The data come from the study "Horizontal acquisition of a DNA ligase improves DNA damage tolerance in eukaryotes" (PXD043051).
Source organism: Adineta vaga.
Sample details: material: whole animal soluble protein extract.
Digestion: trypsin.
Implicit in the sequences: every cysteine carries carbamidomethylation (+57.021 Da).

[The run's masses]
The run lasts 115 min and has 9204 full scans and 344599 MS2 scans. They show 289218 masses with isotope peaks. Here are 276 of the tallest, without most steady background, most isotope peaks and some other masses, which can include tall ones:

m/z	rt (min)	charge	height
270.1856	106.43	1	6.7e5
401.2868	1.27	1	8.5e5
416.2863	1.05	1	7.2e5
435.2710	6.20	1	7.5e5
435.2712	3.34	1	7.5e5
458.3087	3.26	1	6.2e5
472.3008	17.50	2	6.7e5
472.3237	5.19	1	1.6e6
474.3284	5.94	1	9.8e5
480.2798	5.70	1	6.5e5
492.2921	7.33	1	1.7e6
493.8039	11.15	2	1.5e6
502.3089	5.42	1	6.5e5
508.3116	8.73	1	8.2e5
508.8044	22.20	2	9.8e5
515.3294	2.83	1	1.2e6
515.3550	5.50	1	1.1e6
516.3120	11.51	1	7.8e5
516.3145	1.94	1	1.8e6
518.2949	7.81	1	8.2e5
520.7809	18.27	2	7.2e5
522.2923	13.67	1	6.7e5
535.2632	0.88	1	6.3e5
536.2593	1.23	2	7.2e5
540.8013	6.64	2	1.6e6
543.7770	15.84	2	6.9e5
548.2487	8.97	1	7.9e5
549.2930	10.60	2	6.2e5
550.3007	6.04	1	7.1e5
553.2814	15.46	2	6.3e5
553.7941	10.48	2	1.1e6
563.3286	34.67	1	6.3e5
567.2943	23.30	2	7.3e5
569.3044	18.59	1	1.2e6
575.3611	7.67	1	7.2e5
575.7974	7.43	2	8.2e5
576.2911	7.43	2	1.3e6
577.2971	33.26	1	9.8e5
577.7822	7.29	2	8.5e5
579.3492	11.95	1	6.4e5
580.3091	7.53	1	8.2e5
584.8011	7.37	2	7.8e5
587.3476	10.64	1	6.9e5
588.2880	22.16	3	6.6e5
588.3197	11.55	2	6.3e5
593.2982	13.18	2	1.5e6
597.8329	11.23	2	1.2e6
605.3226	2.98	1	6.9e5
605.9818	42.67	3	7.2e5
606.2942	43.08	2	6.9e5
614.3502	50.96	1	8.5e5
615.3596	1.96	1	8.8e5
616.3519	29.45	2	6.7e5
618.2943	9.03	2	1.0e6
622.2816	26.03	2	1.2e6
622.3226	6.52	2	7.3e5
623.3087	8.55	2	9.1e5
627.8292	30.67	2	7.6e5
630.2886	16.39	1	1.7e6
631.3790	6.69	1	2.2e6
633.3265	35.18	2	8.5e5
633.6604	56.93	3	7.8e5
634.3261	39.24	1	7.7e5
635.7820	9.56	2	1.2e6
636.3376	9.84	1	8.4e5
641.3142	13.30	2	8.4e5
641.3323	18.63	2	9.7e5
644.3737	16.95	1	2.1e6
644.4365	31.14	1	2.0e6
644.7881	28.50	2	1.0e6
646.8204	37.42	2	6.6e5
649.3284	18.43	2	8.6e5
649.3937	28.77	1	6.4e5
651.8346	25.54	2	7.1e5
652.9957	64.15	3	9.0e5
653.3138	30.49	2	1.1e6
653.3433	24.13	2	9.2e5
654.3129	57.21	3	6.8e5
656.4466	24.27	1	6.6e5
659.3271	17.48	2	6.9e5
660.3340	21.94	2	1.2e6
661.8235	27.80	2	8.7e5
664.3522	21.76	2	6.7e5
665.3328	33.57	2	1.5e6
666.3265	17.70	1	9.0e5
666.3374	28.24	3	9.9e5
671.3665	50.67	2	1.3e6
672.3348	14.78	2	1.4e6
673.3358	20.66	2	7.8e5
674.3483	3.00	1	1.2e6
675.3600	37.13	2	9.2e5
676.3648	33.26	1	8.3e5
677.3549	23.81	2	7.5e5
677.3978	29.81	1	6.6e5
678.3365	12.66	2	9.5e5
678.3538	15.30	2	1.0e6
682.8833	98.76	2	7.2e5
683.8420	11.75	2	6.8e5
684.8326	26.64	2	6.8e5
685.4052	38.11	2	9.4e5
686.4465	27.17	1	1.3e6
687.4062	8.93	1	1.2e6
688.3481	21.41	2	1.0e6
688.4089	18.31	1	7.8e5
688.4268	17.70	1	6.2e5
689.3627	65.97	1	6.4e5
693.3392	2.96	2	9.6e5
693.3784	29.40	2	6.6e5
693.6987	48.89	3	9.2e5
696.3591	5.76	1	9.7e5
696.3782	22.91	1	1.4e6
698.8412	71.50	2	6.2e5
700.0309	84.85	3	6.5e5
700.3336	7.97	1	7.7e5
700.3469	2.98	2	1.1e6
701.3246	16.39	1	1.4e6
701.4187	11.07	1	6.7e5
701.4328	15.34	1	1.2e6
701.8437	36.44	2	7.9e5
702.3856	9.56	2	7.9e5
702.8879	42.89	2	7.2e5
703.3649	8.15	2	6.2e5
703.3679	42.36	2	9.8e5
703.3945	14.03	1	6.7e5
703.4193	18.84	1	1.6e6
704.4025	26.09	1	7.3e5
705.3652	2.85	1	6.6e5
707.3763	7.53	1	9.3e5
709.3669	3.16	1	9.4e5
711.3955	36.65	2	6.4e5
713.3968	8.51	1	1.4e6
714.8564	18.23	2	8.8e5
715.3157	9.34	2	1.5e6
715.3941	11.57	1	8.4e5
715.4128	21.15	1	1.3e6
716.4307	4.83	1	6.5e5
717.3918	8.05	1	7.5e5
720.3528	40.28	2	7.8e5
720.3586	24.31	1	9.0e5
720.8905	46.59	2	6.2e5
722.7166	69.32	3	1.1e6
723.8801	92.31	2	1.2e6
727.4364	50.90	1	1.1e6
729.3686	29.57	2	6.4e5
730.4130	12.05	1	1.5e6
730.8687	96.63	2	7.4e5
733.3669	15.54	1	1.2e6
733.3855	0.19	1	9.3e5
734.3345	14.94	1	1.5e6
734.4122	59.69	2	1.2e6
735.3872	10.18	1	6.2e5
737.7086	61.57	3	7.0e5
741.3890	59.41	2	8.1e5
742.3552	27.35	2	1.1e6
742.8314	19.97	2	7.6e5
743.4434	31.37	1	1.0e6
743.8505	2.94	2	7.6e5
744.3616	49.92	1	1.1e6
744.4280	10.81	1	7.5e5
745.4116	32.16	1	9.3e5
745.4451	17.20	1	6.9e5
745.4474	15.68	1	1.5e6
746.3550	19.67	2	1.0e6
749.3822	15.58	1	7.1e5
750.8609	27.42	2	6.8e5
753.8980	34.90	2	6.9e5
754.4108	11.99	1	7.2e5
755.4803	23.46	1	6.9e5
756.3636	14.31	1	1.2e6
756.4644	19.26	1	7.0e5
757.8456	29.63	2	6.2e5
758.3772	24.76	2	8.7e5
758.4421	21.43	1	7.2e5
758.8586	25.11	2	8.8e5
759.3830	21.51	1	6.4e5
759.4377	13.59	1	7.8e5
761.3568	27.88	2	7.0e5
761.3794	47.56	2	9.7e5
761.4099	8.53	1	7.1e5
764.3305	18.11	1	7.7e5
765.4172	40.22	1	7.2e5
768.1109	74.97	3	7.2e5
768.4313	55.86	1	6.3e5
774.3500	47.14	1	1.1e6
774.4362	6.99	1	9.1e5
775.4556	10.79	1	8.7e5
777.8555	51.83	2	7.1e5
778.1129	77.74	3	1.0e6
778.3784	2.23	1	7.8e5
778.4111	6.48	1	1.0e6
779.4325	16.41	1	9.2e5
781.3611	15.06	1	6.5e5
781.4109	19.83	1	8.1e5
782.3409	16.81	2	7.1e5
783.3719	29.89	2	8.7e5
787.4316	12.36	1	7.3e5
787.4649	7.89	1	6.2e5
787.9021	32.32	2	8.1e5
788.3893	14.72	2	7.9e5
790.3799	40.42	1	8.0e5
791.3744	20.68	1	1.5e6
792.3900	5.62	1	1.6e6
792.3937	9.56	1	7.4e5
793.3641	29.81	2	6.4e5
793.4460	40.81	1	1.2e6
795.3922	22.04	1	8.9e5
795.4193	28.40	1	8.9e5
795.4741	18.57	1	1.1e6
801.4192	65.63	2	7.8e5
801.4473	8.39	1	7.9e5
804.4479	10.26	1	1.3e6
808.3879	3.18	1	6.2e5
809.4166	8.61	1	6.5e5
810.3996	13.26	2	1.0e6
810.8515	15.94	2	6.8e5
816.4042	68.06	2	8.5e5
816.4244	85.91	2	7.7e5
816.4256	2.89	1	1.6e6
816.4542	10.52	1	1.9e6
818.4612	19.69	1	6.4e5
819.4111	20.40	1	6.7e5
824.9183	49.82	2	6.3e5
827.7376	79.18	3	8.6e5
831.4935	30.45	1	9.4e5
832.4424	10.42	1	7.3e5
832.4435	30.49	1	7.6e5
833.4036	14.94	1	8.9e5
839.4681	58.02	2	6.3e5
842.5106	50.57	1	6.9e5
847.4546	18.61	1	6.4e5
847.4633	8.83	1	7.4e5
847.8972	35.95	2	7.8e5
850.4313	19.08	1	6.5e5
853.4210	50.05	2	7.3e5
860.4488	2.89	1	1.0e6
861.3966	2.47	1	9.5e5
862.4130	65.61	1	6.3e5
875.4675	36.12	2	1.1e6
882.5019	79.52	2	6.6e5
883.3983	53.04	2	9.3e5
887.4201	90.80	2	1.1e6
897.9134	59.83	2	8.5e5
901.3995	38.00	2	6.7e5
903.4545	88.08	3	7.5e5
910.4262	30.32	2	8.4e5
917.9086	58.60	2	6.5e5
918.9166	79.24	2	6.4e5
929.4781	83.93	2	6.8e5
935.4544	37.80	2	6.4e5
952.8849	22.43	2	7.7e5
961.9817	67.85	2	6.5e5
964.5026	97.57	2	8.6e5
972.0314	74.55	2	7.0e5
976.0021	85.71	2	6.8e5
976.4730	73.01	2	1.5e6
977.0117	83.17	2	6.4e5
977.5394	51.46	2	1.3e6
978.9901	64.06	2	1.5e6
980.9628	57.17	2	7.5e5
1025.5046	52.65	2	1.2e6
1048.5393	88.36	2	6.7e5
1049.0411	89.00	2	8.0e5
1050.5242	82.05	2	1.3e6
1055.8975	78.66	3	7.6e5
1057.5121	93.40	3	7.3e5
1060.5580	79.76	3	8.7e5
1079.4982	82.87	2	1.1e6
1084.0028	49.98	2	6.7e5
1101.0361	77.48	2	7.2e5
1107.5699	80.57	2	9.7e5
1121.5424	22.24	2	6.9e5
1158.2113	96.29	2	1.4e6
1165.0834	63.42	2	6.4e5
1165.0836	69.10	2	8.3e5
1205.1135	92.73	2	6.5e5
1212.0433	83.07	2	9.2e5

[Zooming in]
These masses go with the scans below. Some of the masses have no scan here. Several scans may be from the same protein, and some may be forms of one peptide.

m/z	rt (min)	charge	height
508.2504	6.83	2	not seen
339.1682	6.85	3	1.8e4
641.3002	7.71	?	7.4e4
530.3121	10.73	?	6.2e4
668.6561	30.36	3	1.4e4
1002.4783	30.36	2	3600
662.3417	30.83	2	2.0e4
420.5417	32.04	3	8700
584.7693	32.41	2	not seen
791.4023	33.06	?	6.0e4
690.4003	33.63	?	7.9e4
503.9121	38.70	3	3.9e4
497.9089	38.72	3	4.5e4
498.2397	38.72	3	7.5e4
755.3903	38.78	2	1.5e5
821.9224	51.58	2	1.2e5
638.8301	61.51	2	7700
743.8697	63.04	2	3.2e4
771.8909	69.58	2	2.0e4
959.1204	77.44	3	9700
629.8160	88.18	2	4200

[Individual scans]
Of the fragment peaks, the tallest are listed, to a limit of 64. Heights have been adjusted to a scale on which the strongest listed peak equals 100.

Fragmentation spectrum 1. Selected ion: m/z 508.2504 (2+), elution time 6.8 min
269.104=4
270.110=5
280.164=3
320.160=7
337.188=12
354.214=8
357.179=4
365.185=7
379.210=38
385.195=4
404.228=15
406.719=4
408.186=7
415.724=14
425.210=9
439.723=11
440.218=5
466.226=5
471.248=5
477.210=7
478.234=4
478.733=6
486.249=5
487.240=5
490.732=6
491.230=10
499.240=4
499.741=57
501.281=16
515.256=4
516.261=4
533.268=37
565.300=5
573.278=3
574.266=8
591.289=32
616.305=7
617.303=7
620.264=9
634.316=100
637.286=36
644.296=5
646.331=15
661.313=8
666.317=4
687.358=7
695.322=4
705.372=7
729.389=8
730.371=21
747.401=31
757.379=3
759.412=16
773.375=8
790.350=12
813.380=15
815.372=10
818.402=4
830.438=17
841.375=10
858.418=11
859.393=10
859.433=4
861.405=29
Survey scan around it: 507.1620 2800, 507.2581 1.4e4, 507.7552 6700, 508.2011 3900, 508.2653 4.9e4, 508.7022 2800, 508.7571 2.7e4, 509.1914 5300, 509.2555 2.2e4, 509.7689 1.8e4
Putative peptide: HMRPDGFR
ID confidence: 99%
Source protein: PX domain-containing protein (XAT740_LOCUS19234, A0A814QE10, Adineta ricciae)
Assigned peaks: parent-NH3++ (499.741), y(3)+ (379.210), b(5)+ (637.286), y(5)+ (591.289), y(6)+ (747.401), y(7)-NH3+ (861.405), y(6)-NH3+ (730.371), a(7)+ (813.380), y(7)++ (439.723), b(7)+ (841.375), b(5)-NH3+ (620.264), b(3)+ (425.210), y(6)-H2O+ (729.389), y(5)-NH3+ (574.266), y(4)-NH3+ (477.210), b(3)-NH3+ (408.186), internal PDG (270.110), parent-H2O++ (499.240), b(2)+ (269.104), y(5)-H2O+ (573.278)

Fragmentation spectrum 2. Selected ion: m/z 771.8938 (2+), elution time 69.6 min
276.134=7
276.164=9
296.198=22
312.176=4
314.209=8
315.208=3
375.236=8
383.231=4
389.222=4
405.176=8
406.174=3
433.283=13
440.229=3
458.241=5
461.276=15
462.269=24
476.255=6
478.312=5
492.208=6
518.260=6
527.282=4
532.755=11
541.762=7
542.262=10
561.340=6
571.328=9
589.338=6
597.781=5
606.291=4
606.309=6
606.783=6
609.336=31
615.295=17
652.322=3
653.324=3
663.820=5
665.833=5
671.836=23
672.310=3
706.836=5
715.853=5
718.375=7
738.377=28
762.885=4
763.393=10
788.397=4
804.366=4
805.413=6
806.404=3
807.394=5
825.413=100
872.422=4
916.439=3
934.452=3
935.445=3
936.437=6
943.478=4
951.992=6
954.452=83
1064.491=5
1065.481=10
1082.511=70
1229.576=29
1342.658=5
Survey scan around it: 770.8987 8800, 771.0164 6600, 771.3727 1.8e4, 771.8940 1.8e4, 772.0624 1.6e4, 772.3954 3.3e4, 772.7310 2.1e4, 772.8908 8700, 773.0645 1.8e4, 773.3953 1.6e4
Putative peptide: LSIFQESEFSVTR
ID confidence: 99%
Source protein: PX domain-containing protein (XAT740_LOCUS19234, A0A814QE10, Adineta ricciae)
Assigned peaks: y(7)+ (825.413), y(8)+ (954.452), y(9)+ (1082.511), y(5)+ (609.336), y(10)+ (1229.576), y(6)+ (738.377), y(4)+ (462.269), y(11)++ (671.836), b(3)-H2O+ (296.198), y(10)++ (615.295), b(4)+ (461.276), a(4)+ (433.283), y(9)-H2O++ (532.755), y(9)-NH3+ (1065.481), parent-NH3++ (763.393), b(5)-H2O+ (571.328), y(2)+ (276.164), b(3)+ (314.209), y(3)+ (375.236), internal FQE (405.176), internal FQ (276.134), y(9)++ (541.762), b(6)+ (718.375), b(5)+ (589.338), internal IFQE (518.260), y(8)-H2O+ (936.437), y(10)-NH3++ (606.783), b(7)+ (805.413), a(5)+ (561.340), internal FQES (492.208), y(7)-H2O+ (807.394), b(9)-NH3+ (1064.491), y(11)+ (1342.658), y(12)-NH3++ (706.836), internal IFQ (389.222), parent-H2O++ (762.885), y(10)-H2O++ (606.291), b(7)-NH3+ (788.397), b(8)+ (934.452), b(8)-H2O+ (916.439)

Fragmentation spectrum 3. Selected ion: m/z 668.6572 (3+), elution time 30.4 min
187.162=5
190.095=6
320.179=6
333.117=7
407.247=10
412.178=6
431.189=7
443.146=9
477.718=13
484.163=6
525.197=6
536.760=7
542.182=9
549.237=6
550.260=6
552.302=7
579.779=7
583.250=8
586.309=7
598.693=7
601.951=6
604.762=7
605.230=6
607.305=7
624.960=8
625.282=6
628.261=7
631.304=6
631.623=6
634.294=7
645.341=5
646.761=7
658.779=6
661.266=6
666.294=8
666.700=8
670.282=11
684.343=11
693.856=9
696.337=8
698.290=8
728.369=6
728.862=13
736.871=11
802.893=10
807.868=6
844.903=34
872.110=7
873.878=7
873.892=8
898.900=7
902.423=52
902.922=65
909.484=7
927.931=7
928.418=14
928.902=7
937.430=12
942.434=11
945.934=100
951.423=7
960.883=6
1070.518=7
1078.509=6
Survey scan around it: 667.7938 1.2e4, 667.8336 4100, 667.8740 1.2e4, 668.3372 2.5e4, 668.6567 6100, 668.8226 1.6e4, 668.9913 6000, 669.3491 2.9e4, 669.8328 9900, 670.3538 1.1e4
Putative peptide: LSDSESTLTKEEYDKMK
ID confidence: 90%
Source protein: a variant or close relative of PX domain-containing protein (XAT740_LOCUS19234, A0A814QE10, Adineta ricciae)
Assigned peaks: y(16)++ (945.934), y(15)++ M+1 (902.922), y(15)++ (902.423), y(14)++ (844.903), y(16)-NH3++ (937.430), y(5)+ (684.343), y(12)++ (736.871), y(7)+ (942.434), y(8)+ (1070.518), y(12)-NH3++ (728.369), y(15)+++ (601.951)

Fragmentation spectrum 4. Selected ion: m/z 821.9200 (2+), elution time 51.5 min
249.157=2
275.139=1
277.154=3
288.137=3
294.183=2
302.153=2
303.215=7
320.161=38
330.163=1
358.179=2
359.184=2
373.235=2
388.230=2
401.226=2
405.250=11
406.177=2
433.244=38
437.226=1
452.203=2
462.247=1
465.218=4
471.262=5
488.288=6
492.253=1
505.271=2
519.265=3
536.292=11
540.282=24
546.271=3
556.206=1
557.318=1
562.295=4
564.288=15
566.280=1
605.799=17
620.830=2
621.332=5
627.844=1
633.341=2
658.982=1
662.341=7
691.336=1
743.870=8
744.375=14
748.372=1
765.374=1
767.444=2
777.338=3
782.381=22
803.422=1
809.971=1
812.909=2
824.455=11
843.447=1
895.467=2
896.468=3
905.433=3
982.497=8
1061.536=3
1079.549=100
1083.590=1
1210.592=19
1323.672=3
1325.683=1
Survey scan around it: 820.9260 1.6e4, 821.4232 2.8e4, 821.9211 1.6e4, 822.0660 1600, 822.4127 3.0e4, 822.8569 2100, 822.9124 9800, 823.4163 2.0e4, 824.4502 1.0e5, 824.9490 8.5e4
Putative peptide: GVYLMPSIGYGSDKR
ID confidence: 80%
Not ruled out: GVYIMPSIGYGSDKR (prob. 20%)
Source protein: PX domain-containing protein (XAT740_LOCUS19234, A0A814QE10, Adineta ricciae)
Assigned peaks for the leading candidate: y(10)+ (1079.549), b(4)+ (433.244), b(3)+ (320.161), y(10)++ (540.282), y(7)+ (782.381), y(11)+ (1210.592), y(11)++ (605.799), b(5)+ (564.288), y(13)++ M+1 (744.375), a(5)+ (536.292), a(4)+ (405.250), y(13)++ (743.870), y(9)+ (982.497), y(12)++ (662.341), y(2)+ (303.215), y(5)+ (562.295), y(12)+ (1323.672), internal YL (277.154), b(5)-H2O+ (546.271), y(10)-H2O+ (1061.536), parent-H2O++ (812.909), b(3)-H2O+ (302.153), y(8)+ (895.467), y(4)+ (505.271), b(7)+ (748.372), b(8)-H2O+ (843.447)

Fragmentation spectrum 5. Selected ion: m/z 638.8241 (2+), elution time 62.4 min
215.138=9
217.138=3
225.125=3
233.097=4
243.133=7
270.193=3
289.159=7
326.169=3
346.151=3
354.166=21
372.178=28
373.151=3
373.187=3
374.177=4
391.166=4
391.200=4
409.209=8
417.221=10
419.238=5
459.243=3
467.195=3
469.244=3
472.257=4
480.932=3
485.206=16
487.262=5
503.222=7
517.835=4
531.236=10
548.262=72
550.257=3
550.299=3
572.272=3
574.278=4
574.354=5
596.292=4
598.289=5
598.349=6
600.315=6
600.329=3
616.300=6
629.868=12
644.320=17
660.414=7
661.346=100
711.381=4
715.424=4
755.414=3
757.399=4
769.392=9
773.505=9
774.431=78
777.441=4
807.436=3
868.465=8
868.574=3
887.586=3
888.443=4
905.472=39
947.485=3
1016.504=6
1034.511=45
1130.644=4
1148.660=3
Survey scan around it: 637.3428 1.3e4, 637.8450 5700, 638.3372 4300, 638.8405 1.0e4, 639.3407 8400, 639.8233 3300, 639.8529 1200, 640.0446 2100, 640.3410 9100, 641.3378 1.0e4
Putative peptide: ELEMLLMQNR
ID confidence: 99%
Source protein: PX domain-containing protein (XAT740_LOCUS19234, A0A814QE10, Adineta ricciae)
Assigned peaks: y(5)+ (661.346), y(6)+ (774.431), y(4)+ (548.262), y(8)+ (1034.511), y(7)+ (905.472), b(3)+ (372.178), b(3)-H2O+ (354.166), y(5)-NH3+ (644.320), b(4)-H2O+ (485.206), y(3)+ (417.221), y(4)-NH3+ (531.236), a(2)+ (215.138), b(4)+ (503.222), b(2)+ (243.133), y(2)+ (289.159), b(5)+ (616.300), y(8)-H2O+ (1016.504), b(5)-H2O+ (598.289), internal LEML (487.262), y(7)-NH3+ (888.443), internal LEM (374.177), b(6)-H2O+ (711.381), y(6)-NH3+ (757.399), b(2)-H2O+ (225.125)

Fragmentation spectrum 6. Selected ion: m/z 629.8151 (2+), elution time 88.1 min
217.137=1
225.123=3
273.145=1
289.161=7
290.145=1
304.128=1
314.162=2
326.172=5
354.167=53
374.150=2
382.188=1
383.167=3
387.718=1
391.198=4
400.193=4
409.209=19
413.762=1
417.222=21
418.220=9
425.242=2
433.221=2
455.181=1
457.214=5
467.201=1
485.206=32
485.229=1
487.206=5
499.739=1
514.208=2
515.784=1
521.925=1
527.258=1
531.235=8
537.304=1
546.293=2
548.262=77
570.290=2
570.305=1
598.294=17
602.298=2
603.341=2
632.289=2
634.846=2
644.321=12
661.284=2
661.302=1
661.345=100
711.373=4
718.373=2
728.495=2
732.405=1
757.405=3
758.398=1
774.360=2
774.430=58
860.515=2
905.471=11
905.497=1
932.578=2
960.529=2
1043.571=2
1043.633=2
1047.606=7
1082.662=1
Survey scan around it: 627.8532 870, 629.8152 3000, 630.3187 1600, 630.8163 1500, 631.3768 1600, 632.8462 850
Putative peptide: E(-h2o)LEMLLMQNR
ID confidence: 50%
Not ruled out: ELE(-h2o)MLLMQNR (prob. 40%)
Source protein: PX domain-containing protein (XAT740_LOCUS19234, A0A814QE10, Adineta ricciae)
Assigned peaks for the leading candidate: y(5)+ (661.345), y(4)+ (548.262), y(6)+ (774.430), b(3)+ (354.167), b(4)+ (485.206), y(3)+ (417.222), b(5)+ (598.294), y(5)-NH3+ (644.321), y(7)+ (905.471), y(4)-NH3+ (531.235), y(2)+ (289.161), a(3)+ (326.172), a(4)+ (457.214), y(3)-NH3+ (400.193), b(6)+ (711.373), b(2)+ (225.123), y(6)-NH3+ (757.405), internal MQN (374.150), y(6)++ (387.718), b(4)-H2O+ (467.201)

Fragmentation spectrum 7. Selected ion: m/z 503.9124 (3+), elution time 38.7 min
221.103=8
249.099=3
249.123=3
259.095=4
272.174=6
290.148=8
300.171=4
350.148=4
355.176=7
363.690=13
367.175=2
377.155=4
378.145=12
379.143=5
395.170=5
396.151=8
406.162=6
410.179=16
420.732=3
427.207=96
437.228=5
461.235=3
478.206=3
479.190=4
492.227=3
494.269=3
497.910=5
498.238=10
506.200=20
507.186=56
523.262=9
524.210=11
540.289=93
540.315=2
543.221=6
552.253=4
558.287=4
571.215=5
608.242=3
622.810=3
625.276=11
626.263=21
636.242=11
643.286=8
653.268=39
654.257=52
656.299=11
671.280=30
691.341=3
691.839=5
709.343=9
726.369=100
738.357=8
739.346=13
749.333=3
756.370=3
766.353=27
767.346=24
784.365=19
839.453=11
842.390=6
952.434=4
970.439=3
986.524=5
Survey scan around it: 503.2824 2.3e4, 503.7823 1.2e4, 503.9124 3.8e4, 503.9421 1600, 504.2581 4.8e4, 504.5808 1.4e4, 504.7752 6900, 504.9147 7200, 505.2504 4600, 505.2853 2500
Putative peptide: QHEEFIWLHDR
ID confidence: 99%
Source protein: PX domain-containing protein (XAT740_LOCUS19234, A0A814QE10, Adineta ricciae)
Assigned peaks: y(5)+ (726.369), y(3)+ (427.207), y(4)+ (540.289), b(4)-NH3+ (507.186), b(5)-NH3+ (654.257), b(5)-H2O+ (653.268), b(5)+ (671.280), b(6)-H2O+ (766.353), b(6)-NH3+ (767.346), b(4)-H2O+ (506.200), b(6)+ (784.365), y(3)-NH3+ (410.179), y(5)++ (363.690), b(3)-NH3+ (378.145), y(6)+ (839.453), b(4)+ (524.210), parent-NH3+++ (498.238), y(5)-NH3+ (709.343), y(4)-NH3+ (523.262), a(5)+ (643.286), y(2)+ (290.148), internal HEE (396.151), y(5)-NH3++ (355.176), internal EEF (406.162), internal IW-CO (272.174), internal HEEF (543.221), b(3)+ (395.170), y(7)+ (986.524), internal WLH (437.228), parent-H2O+++ (497.910), b(7)-H2O+ (952.434), b(3)-H2O+ (377.155), internal EE (259.095), y(8)++ (558.287), internal IW (300.171), a(6)+ (756.370), b(2)-NH3+ (249.099), y(9)++ (622.810), b(7)+ (970.439), y(10)++ (691.341), a(3)+ (367.175)

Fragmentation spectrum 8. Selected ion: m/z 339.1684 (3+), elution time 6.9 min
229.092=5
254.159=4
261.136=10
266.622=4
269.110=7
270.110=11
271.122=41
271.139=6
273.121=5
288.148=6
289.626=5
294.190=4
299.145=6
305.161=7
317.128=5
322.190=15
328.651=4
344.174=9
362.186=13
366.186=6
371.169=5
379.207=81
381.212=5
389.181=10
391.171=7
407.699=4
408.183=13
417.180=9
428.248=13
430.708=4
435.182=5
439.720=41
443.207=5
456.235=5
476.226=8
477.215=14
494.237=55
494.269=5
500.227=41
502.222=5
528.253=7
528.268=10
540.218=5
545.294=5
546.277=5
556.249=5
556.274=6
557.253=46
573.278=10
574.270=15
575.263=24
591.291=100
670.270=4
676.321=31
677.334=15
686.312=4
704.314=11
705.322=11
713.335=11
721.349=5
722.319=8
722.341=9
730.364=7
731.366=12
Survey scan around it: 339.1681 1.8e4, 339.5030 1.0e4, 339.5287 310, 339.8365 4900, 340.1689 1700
Same neutral mass as scan 1, at another charge and at about the same time. Shared peaks include scan 1's b(2)+, y(3)+, y(5)+ and y(7)++.
Putative peptide: HMRPDGFR
ID confidence: 99%
Source protein: PX domain-containing protein (XAT740_LOCUS19234, A0A814QE10, Adineta ricciae)
Assigned peaks: y(5)+ (591.291), y(3)+ (379.207), y(4)+ (494.237), y(7)++ (439.720), internal MRPD (500.227), y(2)+ (322.190), y(5)-NH3+ (574.270), y(4)-NH3+ (477.215), y(3)-NH3+ (362.186), b(3)-NH3+ (408.183), internal PDG (270.110), y(5)-H2O+ (573.278), internal PDGF (417.180), y(4)-H2O+ (476.226), y(2)-NH3+ (305.161), y(6)-NH3+ (730.364), b(2)+ (269.110), internal MR (288.148), y(7)-H2O++ (430.708)

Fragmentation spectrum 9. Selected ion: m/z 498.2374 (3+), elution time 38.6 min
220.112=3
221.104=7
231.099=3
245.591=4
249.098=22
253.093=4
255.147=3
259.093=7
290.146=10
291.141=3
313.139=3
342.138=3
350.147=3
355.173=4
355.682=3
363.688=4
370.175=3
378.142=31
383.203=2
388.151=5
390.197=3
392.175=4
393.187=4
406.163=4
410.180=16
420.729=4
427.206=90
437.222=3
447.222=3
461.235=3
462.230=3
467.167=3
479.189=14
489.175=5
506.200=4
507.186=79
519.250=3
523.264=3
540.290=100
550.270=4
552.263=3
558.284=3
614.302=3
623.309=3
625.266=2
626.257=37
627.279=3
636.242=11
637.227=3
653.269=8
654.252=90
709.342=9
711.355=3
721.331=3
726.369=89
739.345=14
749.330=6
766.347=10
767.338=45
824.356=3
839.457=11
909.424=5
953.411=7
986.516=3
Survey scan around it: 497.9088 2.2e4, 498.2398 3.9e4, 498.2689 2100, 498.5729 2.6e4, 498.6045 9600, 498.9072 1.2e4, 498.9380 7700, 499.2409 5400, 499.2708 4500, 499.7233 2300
Relative to scan 7, this peptide measures about 17.03 Da lighter. The peaks in common include that scan's y(2)+, y(3)+, y(4)+, y(5)+, y(5)++, y(6)+, y(7)+ and y(8)++. Shifted by that mass: that scan's b(3)+ to 378.142, b(4)+ to 507.186, b(5)+ to 654.252, b(6)+ to 767.338, b(7)+ to 953.411.
Putative peptide: (pyro)-QHEEFIWLHDR
ID confidence: 99%
Source protein: PX domain-containing protein (XAT740_LOCUS19234, A0A814QE10, Adineta ricciae)
Assigned peaks: y(4)+ (540.290), y(3)+ (427.206), b(5)+ (654.252), y(5)+ (726.369), b(4)+ (507.186), b(6)+ (767.338), a(5)+ (626.257), b(3)+ (378.142), b(2)+ (249.098), y(3)-NH3+ (410.180), a(4)+ (479.189), a(6)+ (739.345), y(6)+ (839.457), b(5)-H2O+ (636.242), y(2)+ (290.146), y(5)-NH3+ (709.342), internal EE (259.093), a(2)+ (221.104), b(7)+ (953.411), b(6)-H2O+ (749.330), internal EEF-H2O (388.151), b(4)-H2O+ (489.175), internal HD (253.093), y(5)++ (363.688), y(5)-NH3++ (355.173), internal EEF (406.163), a(3)+ (350.147), internal EE-CO (231.099), b(5)-NH3+ (637.227), y(8)++ (558.284), y(7)+ (986.516), y(4)-NH3+ (523.264), y(9)-NH3++ (614.302)

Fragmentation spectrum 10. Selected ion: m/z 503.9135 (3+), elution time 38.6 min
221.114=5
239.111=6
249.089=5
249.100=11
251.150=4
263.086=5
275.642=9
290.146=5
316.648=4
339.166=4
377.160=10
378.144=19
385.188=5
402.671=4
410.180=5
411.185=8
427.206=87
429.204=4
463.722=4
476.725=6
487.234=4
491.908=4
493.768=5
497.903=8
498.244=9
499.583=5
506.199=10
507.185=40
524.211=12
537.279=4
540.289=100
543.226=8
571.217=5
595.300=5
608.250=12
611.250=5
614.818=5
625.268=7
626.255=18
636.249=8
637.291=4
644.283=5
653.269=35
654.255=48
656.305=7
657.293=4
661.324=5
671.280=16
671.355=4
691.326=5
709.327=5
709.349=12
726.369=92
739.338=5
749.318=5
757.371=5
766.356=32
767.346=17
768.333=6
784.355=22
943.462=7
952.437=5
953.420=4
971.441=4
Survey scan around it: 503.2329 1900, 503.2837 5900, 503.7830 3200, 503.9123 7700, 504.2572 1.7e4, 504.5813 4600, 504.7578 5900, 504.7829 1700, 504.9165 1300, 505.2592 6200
Same precursor as scan 7 and at about the same time. Recurring here: scan 7's b(4)+, b(5)+, y(2)+, y(3)+, y(4)+ and y(5)+.
Putative peptide: QHEEFIWLHDR
ID confidence: 99%
Source protein: PX domain-containing protein (XAT740_LOCUS19234, A0A814QE10, Adineta ricciae)
Assigned peaks: y(4)+ (540.289), y(5)+ (726.369), y(3)+ (427.206), b(5)-NH3+ (654.255), b(4)-NH3+ (507.185), b(5)-H2O+ (653.269), b(6)-H2O+ (766.356), b(3)-NH3+ (378.144), b(5)+ (671.280), b(4)+ (524.211), y(5)-NH3+ (709.349), b(2)-NH3+ (249.100), b(3)-H2O+ (377.160), b(4)-H2O+ (506.199), y(3)-NH3+ (410.180), b(7)-H2O+ (952.437), y(2)+ (290.146), y(7)++ (493.768), internal LH (251.150), b(7)-NH3+ (953.420)

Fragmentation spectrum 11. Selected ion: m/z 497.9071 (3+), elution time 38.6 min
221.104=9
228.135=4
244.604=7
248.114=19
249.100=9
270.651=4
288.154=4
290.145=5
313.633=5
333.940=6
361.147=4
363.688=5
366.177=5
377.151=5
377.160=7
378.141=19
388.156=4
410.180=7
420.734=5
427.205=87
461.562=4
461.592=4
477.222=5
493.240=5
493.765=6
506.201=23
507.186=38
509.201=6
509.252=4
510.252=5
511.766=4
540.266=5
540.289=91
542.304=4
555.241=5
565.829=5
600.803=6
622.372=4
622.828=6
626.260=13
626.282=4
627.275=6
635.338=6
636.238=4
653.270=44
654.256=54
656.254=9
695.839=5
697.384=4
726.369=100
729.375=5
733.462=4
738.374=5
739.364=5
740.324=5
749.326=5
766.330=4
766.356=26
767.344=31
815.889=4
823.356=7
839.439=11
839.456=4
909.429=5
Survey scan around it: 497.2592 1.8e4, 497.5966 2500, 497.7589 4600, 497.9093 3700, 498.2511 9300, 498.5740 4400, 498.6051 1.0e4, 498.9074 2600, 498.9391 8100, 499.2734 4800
Relative to scan 7, this peptide measures about 18.02 Da lighter. Shared peaks include scan 7's y(2)+, y(3)+, y(4)+, y(5)+, y(5)++ and y(6)+. Moved by the same mass: that scan's b(4)+ to 506.201, b(5)+ to 653.270, b(6)+ to 766.356.
Putative peptide: QHEE(-h2o)FIWLHDR
ID confidence: 80%
Not ruled out: QHE(-h2o)EFIWLHDR (prob. 10%)
Source protein: PX domain-containing protein (XAT740_LOCUS19234, A0A814QE10, Adineta ricciae)
Assigned peaks for the leading candidate: y(5)+ (726.369), y(4)+ (540.289), y(3)+ (427.205), b(5)+ (653.270), b(6)+ (766.356), b(4)+ (506.201), b(2)-H2O+ (248.114), b(3)-NH3+ (378.141), b(2)-NH3+ (249.100), y(3)-NH3+ (410.180), b(3)-H2O+ (377.160), y(7)++ (493.765), b(6)-NH3+ (749.326), y(2)+ (290.145), y(5)++ (363.688), internal LHD (366.177), b(5)-NH3+ (636.238), y(6)+ (839.456), y(4)++ (270.651)

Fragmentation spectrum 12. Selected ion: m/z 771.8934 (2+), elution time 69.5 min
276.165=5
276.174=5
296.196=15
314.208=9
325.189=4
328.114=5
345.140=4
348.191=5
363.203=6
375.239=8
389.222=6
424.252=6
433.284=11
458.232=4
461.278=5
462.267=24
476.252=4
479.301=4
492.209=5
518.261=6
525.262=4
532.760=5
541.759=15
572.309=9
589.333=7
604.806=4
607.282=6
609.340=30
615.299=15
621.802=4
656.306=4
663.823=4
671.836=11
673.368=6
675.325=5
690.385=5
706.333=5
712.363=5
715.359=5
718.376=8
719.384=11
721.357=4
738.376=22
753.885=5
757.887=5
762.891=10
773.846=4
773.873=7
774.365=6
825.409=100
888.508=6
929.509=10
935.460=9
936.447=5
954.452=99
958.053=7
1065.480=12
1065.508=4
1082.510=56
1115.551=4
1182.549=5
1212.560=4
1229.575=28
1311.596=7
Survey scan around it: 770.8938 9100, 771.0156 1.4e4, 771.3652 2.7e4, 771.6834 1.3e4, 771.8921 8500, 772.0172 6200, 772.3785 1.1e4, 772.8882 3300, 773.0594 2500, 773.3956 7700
The same precursor as scan 2 and at about the same time. The peaks in common include scan 2's y(6)+, y(7)+, y(8)+, y(9)+, y(9)++, y(10)+, y(10)++ and y(11)++.
Putative peptide: LSIFQESEFSVTR
ID confidence: 99%
Source protein: PX domain-containing protein (XAT740_LOCUS19234, A0A814QE10, Adineta ricciae)
Assigned peaks: y(7)+ (825.409), y(8)+ (954.452), y(9)+ (1082.510), y(5)+ (609.340), y(10)+ (1229.575), y(4)+ (462.267), y(6)+ (738.376), y(10)++ (615.299), b(3)-H2O+ (296.196), y(9)++ (541.759), y(9)-NH3+ (1065.480), a(4)+ (433.284), y(11)++ (671.836), parent-H2O++ (762.891), b(3)+ (314.208), b(5)-NH3+ (572.309), b(6)+ (718.376), y(3)+ (375.239), b(5)+ (589.333), internal IFQE (518.261), y(2)+ (276.165), y(8)-H2O+ (936.447), a(6)+ (690.385), y(9)-H2O++ (532.760), b(4)+ (461.278), internal SIF (348.191), internal FQES (492.209), y(12)++ (715.359), y(6)-NH3+ (721.357), internal SIFQ (476.252), y(10)-NH3+ (1212.560), internal QES (345.140)

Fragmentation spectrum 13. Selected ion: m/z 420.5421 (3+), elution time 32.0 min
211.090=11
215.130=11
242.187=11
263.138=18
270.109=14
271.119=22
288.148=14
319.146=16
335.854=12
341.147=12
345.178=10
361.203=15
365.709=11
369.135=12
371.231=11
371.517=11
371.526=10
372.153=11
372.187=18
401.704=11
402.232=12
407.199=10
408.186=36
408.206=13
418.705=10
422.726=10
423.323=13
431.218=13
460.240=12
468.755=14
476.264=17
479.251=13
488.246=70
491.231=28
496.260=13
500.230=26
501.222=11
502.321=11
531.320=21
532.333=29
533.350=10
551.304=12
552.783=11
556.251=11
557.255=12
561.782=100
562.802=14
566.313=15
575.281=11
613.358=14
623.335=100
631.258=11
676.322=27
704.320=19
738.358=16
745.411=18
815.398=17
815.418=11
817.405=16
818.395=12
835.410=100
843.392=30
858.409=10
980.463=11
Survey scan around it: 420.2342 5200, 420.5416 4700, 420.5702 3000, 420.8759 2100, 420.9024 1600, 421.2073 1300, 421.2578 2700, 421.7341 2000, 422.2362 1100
Compared with scan 1, this peptide measures about 244.12 Da heavier. Shifted by that mass, divided by the ion's charge: scan 1's y(3)+ to 623.335 (y(5)+ here), y(5)+ to 835.410 (y(7)+ here), y(7)++ to 561.782 (y(9)++ here).
Putative peptide: HMRPDGFRPF
ID confidence: 99%
Source protein: PX domain-containing protein (XAT740_LOCUS19234, A0A814QE10, Adineta ricciae)
Assigned peaks: y(9)++ (561.782), y(5)+ (623.335), y(7)+ (835.410), b(3)-NH3+ (408.186), internal MRPD (500.230), y(2)+ (263.138), y(7)-H2O+ (817.405), y(6)+ (738.358), b(5)++ (319.146), y(4)+ (566.313), internal PDG (270.109), y(8)++ (496.260), y(7)-NH3+ (818.395), y(9)-H2O++ (552.783), b(8)-NH3+ (980.463), b(3)-H2O+ (407.199)

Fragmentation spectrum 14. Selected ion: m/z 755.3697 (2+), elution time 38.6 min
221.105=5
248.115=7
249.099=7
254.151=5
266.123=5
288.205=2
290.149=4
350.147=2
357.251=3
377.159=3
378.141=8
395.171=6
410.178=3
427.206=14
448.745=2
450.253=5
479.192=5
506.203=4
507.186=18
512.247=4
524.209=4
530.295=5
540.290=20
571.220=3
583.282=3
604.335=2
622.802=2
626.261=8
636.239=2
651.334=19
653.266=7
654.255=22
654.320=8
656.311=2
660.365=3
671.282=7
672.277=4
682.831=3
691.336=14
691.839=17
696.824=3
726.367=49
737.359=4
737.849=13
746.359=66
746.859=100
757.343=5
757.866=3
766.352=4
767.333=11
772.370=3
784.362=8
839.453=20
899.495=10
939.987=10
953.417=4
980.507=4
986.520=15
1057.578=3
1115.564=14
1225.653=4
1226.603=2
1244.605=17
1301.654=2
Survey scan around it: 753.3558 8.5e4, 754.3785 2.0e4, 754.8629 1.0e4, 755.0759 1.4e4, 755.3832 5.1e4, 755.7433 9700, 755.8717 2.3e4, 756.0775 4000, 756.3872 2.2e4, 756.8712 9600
The same neutral mass as scan 10, in a different charge state and at about the same time. Shared peaks include scan 10's b(4)+, b(5)+, y(2)+, y(3)+, y(4)+ and y(5)+.
Putative peptide: QHEEFIWLHDR
ID confidence: 99%
Source protein: PX domain-containing protein (XAT740_LOCUS19234, A0A814QE10, Adineta ricciae)
Assigned peaks: parent-NH3++ (746.859), parent-H2O++ (746.359), y(5)+ (726.367), b(5)-NH3+ (654.255), y(4)+ (540.290), y(6)+ (839.453), b(4)-NH3+ (507.186), y(9)+ (1244.605), y(10)++ M+1 (691.839), y(7)+ (986.520), y(3)+ (427.206), y(10)++ (691.336), y(8)+ (1115.564), b(6)-NH3+ (767.333), b(3)-NH3+ (378.141), b(6)+ (784.362), b(2)-H2O+ (248.115), b(5)-H2O+ (653.266), b(2)-NH3+ (249.099), b(5)+ (671.282), b(3)+ (395.171), b(2)+ (266.123), b(4)+ (524.209), b(6)-H2O+ (766.352), y(2)+ (290.149), b(7)-NH3+ (953.417), b(4)-H2O+ (506.203), y(3)-NH3+ (410.178), y(10)-NH3++ (682.831), b(3)-H2O+ (377.159), y(9)++ (622.802), y(9)-H2O+ (1226.603)

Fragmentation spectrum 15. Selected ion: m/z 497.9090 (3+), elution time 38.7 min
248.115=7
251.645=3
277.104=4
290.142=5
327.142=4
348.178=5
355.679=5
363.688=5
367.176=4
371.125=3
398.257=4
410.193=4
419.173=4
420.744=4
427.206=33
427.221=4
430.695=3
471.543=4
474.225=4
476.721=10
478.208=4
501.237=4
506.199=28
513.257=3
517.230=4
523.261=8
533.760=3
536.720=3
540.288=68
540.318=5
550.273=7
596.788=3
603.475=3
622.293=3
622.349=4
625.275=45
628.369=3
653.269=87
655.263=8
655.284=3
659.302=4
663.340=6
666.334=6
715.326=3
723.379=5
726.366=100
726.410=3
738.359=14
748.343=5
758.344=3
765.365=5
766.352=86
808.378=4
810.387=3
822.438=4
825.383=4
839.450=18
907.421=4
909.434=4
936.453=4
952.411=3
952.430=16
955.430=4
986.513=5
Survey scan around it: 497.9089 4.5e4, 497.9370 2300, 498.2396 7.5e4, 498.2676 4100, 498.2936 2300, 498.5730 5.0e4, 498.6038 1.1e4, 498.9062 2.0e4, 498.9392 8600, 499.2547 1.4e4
Putative peptide: QHE(-h2o)EFIWLHDR
ID confidence: 45%
Not ruled out: QHEE(-h2o)FIWLHDR (prob. 45%)
Source protein: PX domain-containing protein (XAT740_LOCUS19234, A0A814QE10, Adineta ricciae)
Assigned peaks for the leading candidate: y(5)+ (726.366), b(5)+ (653.269), b(6)+ (766.352), y(4)+ (540.288), a(5)+ (625.275), y(3)+ (427.206), b(4)+ (506.199), y(6)+ (839.450), b(7)+ (952.430), a(6)+ (738.359), b(7)++ (476.721), y(4)-NH3+ (523.261), b(2)-H2O+ (248.115), y(5)++ (363.688), y(7)+ (986.513), y(2)+ (290.142), b(6)-H2O+ (748.343), b(10)++ (659.302), a(4)+ (478.208), b(5)++ (327.142), internal E(-h2o)EFI (501.237)

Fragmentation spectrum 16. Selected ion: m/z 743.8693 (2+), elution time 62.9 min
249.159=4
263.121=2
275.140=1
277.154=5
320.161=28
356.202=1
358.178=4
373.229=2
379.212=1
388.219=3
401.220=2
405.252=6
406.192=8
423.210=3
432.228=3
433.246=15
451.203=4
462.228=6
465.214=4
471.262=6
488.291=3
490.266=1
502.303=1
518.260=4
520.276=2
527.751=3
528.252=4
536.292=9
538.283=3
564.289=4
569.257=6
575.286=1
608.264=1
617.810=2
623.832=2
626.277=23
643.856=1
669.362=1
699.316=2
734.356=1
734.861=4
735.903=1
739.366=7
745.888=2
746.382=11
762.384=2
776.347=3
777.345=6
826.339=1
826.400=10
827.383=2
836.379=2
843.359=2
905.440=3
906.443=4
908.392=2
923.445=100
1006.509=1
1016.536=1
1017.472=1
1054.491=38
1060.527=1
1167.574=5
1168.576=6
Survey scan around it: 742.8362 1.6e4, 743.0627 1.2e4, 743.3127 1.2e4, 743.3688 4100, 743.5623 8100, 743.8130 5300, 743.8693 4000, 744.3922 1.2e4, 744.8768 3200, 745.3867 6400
Putative peptide: GVYLMPSIGYGSDK
ID confidence: 80%
Not ruled out: GVYIMPSIGYGSDK (prob. 20%)
Source protein: PX domain-containing protein (XAT740_LOCUS19234, A0A814QE10, Adineta ricciae)
Assigned peaks for the leading candidate: y(9)+ (923.445), y(10)+ (1054.491), b(3)+ (320.161), y(6)+ (626.277), b(4)+ (433.246), y(8)+ (826.400), a(5)+ (536.292), y(4)+ (406.192), y(7)+ (739.366), y(9)++ (462.228), y(11)+ M+1 (1168.576), a(4)+ (405.252), y(5)+ (569.257), y(11)+ (1167.574), internal YL (277.154), parent-H2O++ (734.861), b(5)+ (564.289), internal PSIGY (518.260), y(10)++ M+1 (528.252), internal YL-CO (249.159), y(10)++ (527.751), y(9)-H2O+ (905.440), y(6)-H2O+ (608.264), y(11)-H2O++ (575.286)

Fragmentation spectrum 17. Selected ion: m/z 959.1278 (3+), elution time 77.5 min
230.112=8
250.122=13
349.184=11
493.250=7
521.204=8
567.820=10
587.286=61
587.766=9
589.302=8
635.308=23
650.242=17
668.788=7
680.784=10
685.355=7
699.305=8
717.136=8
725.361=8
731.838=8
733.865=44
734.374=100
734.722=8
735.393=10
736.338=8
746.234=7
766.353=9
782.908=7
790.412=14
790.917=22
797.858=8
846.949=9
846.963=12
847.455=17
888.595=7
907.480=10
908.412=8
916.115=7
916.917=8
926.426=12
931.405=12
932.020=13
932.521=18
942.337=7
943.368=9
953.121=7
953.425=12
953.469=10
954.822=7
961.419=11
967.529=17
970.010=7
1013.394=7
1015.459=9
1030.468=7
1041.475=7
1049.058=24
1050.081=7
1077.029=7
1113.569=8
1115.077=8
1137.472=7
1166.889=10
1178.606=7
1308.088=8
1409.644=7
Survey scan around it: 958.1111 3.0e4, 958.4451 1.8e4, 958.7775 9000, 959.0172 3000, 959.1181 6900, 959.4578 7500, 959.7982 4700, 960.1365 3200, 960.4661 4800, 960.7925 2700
Putative peptide: YNENEEYAGLIIPPVPPRPDFDSSR
ID confidence: 90%
Source protein: a variant or close relative of PX domain-containing protein (XAT740_LOCUS19234, A0A814QE10, Adineta ricciae)
Assigned peaks: y(10)++ (587.286), y(13)++ (733.865), y(19)++ (1049.058), y(14)++ M+1 (790.917), y(17)++ M+1 (932.521), y(18)++ (967.529), b(5)+ (650.242), y(14)++ (790.412), a(2)+ (250.122), y(17)++ (932.020), y(15)++ (846.963), y(3)+ (349.184), parent-NH3+++ (953.469), y(20)++ (1113.569), b(4)+ (521.204), y(13)-NH3++ (725.361), b(8)+ (1013.394), parent-H2O+++ (953.121), y(12)++ (685.355), b(7)+ (942.337), b(12)+ (1409.644)

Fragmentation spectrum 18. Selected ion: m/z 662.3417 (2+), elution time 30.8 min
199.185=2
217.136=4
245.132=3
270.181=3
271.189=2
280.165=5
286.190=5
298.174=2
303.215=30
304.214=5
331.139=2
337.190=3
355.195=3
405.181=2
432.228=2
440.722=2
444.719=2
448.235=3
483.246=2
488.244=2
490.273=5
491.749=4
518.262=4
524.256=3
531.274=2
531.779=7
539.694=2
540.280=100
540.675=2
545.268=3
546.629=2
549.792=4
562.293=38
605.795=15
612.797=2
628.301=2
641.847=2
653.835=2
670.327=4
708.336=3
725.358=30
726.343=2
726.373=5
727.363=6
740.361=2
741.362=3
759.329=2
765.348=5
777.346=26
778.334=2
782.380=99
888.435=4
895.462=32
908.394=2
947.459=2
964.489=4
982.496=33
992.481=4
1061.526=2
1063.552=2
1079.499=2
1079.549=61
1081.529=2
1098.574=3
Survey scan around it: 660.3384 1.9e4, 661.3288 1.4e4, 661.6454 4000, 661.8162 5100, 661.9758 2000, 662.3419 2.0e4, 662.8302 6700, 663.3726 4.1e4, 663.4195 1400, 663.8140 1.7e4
Putative peptide: LMPSIGYGSDKR
ID confidence: 85%
Not ruled out: IMPSIGYGSDKR (prob. 15%)
Source protein: PX domain-containing protein (XAT740_LOCUS19234, A0A814QE10, Adineta ricciae)
Assigned peaks for the leading candidate: y(10)++ (540.280), y(7)+ (782.380), y(10)+ (1079.549), y(5)+ (562.293), y(9)+ (982.496), y(8)+ (895.462), y(2)+ (303.215), y(6)+ (725.358), y(11)++ (605.795), internal PSI-H2O (280.165), y(7)-NH3+ (765.348), y(2)-NH3+ (286.190), a(2)+ (217.136), y(9)++ (491.749), b(9)-H2O+ (888.435), internal PSIGY (518.262), y(9)-H2O+ (964.489), internal PSIG (355.195), b(2)+ (245.132), y(8)++ (448.235), y(5)-NH3+ (545.268), y(6)-NH3+ (708.336), internal PSI (298.174), y(10)-H2O++ (531.274), y(4)-NH3+ (488.244)

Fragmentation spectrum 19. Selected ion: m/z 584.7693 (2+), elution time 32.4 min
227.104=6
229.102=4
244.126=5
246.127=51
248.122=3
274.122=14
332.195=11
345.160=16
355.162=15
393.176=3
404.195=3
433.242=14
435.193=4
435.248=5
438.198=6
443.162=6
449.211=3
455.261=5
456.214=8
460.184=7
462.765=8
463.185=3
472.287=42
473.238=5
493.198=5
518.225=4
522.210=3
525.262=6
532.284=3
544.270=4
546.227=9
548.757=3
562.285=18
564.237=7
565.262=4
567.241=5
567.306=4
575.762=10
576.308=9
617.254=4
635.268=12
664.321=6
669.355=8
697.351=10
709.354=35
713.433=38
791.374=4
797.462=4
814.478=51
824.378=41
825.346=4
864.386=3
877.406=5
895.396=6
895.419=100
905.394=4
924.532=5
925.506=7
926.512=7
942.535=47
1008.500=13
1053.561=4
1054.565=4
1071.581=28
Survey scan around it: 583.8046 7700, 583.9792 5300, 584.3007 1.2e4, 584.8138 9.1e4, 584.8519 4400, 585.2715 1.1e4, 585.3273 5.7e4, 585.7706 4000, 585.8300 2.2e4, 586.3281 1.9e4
Putative peptide: CLADFETANK
ID confidence: 99%
Source protein: a variant or close relative of PX domain-containing protein (XAT740_LOCUS19234, A0A814QE10, Adineta ricciae)
Assigned peaks: y(8)+ (895.419), a(2)+ (246.127), y(7)+ (824.378), y(6)+ (709.354), y(5)+ (562.285), b(3)+ (345.160), b(2)+ (274.122), y(4)+ (433.242), y(9)+ (1008.500), y(3)+ (332.195), parent-H2O++ (575.762), b(4)+ (460.184), y(8)-H2O+ (877.406), internal DFET (493.198), y(2)-NH3+ (244.126), y(5)-H2O+ (544.270), internal ADFE (463.185)

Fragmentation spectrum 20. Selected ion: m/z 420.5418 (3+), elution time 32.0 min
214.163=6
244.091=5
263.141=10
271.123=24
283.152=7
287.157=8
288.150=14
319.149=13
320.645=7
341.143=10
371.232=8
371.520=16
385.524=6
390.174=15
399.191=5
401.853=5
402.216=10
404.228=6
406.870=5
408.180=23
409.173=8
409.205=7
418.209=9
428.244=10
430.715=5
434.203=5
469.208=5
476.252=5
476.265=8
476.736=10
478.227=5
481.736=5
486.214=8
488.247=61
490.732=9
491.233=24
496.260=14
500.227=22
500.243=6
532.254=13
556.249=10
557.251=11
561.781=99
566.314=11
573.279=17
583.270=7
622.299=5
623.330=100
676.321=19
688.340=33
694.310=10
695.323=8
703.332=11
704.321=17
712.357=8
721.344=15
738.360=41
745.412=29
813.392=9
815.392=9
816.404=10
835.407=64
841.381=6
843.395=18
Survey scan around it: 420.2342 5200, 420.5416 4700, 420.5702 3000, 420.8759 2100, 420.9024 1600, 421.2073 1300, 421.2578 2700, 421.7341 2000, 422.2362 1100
Same precursor as scan 13 and at about the same time. Recurring here: that scan's b(5)++, y(2)+, y(4)+, y(5)+, y(6)+, y(7)+, y(8)++ and y(9)++.
Putative peptide: HMRPDGFRPF
ID confidence: 99%
Source protein: PX domain-containing protein (XAT740_LOCUS19234, A0A814QE10, Adineta ricciae)
Assigned peaks: y(5)+ (623.330), y(9)++ (561.781), y(7)+ (835.407), y(6)+ (738.360), b(3)-NH3+ (408.180), internal MRPD (500.227), internal PDGFR (573.279), y(8)++ (496.260), internal MR (288.150), b(5)++ (319.149), y(4)+ (566.314), y(3)-NH3+ (402.216), b(6)+ (694.310), y(2)+ (263.141), y(7)++ (418.209), b(8)-NH3++ (490.732), y(7)-H2O++ (409.205), b(7)+ (841.381)

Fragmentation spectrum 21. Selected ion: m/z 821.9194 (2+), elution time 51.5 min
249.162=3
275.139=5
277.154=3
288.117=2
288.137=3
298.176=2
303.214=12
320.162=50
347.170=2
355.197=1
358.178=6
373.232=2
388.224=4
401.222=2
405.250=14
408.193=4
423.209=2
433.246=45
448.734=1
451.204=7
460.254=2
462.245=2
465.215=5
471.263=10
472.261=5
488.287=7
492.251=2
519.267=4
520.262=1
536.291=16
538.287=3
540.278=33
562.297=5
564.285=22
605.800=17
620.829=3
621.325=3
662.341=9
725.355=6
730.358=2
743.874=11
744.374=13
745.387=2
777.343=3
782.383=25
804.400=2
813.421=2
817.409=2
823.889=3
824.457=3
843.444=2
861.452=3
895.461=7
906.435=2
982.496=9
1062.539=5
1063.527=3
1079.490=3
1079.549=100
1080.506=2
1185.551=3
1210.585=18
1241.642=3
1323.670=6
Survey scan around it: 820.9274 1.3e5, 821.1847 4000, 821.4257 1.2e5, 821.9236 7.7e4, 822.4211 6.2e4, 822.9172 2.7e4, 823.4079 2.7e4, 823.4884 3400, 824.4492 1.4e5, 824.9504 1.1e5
Relative to scan 18, the neutral mass is about 319.16 Da heavier. Recurring here: that scan's y(5)+, y(6)+, y(7)+, y(8)+, y(9)+, y(10)+, y(10)++ and y(11)++. Shifted by that mass: scan 18's b(2)+ to 564.285 (b(5)+ here).
Putative peptide: GVYLMPSIGYGSDKR
ID confidence: 80%
Not ruled out: GVYIMPSIGYGSDKR (prob. 20%)
Source protein: PX domain-containing protein (XAT740_LOCUS19234, A0A814QE10, Adineta ricciae)
Assigned peaks for the leading candidate: y(10)+ (1079.549), b(3)+ (320.162), b(4)+ (433.246), y(10)++ (540.278), y(7)+ (782.383), b(5)+ (564.285), y(11)+ (1210.585), y(11)++ (605.800), a(5)+ (536.291), a(4)+ (405.250), y(13)++ M+1 (744.374), y(2)+ (303.214), y(13)++ (743.874), y(12)++ (662.341), y(9)+ (982.496), y(8)+ (895.461), y(12)+ (1323.670), y(6)+ (725.355), y(10)-NH3+ (1062.539), y(5)+ (562.297), internal YLM (408.193), b(10)-H2O+ (1063.527), internal YL-CO (249.162), internal YL (277.154), b(8)+ (861.452), b(8)-H2O+ (843.444), b(7)-H2O+ (730.358), y(3)-NH3+ (401.222), internal PSI (298.176), internal PSIG (355.197)

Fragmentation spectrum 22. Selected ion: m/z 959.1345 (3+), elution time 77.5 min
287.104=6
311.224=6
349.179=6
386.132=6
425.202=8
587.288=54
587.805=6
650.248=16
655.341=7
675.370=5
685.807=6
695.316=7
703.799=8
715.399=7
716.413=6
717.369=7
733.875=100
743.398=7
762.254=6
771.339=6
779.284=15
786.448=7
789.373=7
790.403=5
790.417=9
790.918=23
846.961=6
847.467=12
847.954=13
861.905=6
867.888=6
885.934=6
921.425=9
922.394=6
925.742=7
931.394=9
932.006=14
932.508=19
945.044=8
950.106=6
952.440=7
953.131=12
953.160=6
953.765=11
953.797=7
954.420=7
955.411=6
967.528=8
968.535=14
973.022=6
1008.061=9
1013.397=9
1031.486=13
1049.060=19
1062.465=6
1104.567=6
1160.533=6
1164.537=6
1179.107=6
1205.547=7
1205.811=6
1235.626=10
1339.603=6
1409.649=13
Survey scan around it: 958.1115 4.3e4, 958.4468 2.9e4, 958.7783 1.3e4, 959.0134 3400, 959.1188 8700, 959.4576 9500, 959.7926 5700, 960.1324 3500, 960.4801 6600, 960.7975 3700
Same precursor as scan 17 and at about the same time. Shared peaks include that scan's y(3)+, y(10)++, y(13)++, y(14)++, y(15)++, y(17)++, y(18)++ and y(19)++.
Putative peptide: YNENEEYAGLIIPPVPPRPDFDSSR
ID confidence: 90%
Source protein: a variant or close relative of PX domain-containing protein (XAT740_LOCUS19234, A0A814QE10, Adineta ricciae)
Assigned peaks: y(13)++ (733.875), y(10)++ (587.288), y(19)++ (1049.060), y(17)++ M+1 (932.508), b(5)+ (650.248), b(6)+ (779.284), y(17)++ (932.006), b(12)+ (1409.649), y(15)++ M+1 (847.467), parent-H2O+++ (953.131), y(14)++ (790.417), b(8)+ (1013.397), y(18)++ (967.528), y(15)++ (846.961), b(6)-NH3+ (762.254), y(3)+ (349.179), y(20)-H2O++ (1104.567)

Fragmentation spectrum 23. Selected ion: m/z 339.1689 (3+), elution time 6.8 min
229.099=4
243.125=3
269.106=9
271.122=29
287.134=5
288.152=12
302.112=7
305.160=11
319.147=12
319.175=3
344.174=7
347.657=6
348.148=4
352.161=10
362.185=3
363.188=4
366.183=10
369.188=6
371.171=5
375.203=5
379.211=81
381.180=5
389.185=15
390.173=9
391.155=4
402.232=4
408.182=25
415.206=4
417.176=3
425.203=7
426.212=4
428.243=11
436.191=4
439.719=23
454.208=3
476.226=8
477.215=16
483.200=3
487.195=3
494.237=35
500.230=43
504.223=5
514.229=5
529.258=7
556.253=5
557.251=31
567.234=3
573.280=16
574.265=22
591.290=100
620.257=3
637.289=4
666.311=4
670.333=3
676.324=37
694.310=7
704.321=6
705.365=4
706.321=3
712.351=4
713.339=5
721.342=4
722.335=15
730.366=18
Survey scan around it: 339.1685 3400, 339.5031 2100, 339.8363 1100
The same neutral mass as scan 1, in a different charge state and at about the same time. The peaks in common include that scan's b(2)+, b(5)+, y(3)+, y(5)+ and y(7)++.
Putative peptide: HMRPDGFR
ID confidence: 99%
Source protein: PX domain-containing protein (XAT740_LOCUS19234, A0A814QE10, Adineta ricciae)
Assigned peaks: y(5)+ (591.290), y(3)+ (379.211), internal MRPD (500.230), y(4)+ (494.237), b(3)-NH3+ (408.182), y(7)++ (439.719), y(5)-NH3+ (574.265), y(6)-NH3+ (730.366), y(4)-NH3+ (477.215), y(5)-H2O+ (573.280), b(5)++ (319.147), y(2)-NH3+ (305.160), b(2)+ (269.106), y(4)-H2O+ (476.226), b(6)+ (694.310), internal RPD (369.188), b(6)++ (347.657), b(5)+ (637.289), a(6)+ (666.311), internal RPDG (426.212), internal PDGF (417.176), y(3)-NH3+ (362.185), b(5)-NH3+ (620.257)

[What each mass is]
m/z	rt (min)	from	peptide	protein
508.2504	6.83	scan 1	HMRPDGFR	PX domain-containing protein (A0A814QE10)
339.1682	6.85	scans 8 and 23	HMRPDGFR	PX domain-containing protein (A0A814QE10)
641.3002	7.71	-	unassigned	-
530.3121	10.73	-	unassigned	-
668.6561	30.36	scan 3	LSDSESTLTKEEYDKMK	a variant or close relative of PX domain-containing protein (A0A814QE10)
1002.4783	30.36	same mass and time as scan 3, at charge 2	LSDSESTLTKEEYDKMK	a variant or close relative of PX domain-containing protein (A0A814QE10)
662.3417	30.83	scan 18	LMPSIGYGSDKR	PX domain-containing protein (A0A814QE10)
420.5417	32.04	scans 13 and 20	HMRPDGFRPF	PX domain-containing protein (A0A814QE10)
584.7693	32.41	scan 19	CLADFETANK	a variant or close relative of PX domain-containing protein (A0A814QE10)
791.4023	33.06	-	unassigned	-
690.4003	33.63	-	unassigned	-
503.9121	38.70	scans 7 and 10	QHEEFIWLHDR	PX domain-containing protein (A0A814QE10)
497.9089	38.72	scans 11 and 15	QHEE(-h2o)FIWLHDR (site uncertain)	PX domain-containing protein (A0A814QE10)
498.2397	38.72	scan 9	(pyro)-QHEEFIWLHDR	PX domain-containing protein (A0A814QE10)
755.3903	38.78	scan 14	QHEEFIWLHDR	PX domain-containing protein (A0A814QE10)
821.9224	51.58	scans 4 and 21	GVYLMPSIGYGSDKR (I or L uncertain)	PX domain-containing protein (A0A814QE10)
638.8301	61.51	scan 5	ELEMLLMQNR	PX domain-containing protein (A0A814QE10)
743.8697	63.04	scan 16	GVYLMPSIGYGSDK (I or L uncertain)	PX domain-containing protein (A0A814QE10)
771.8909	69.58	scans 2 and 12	LSIFQESEFSVTR	PX domain-containing protein (A0A814QE10)
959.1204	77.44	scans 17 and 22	YNENEEYAGLIIPPVPPRPDFDSSR	a variant or close relative of PX domain-containing protein (A0A814QE10)
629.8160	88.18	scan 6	E(-h2o)LEMLLMQNR (site uncertain)	PX domain-containing protein (A0A814QE10)

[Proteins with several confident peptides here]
- Scans 1, 2, 3, 4, 5, 6, 7, 8, 9, 10, 11, 12, 13, 14, 15, 16, 17, 18, 19, 20, 21, 22 and 23: 11 peptides of PX domain-containing protein (XAT740_LOCUS19234, A0A814QE10, Adineta ricciae) or of its close relatives.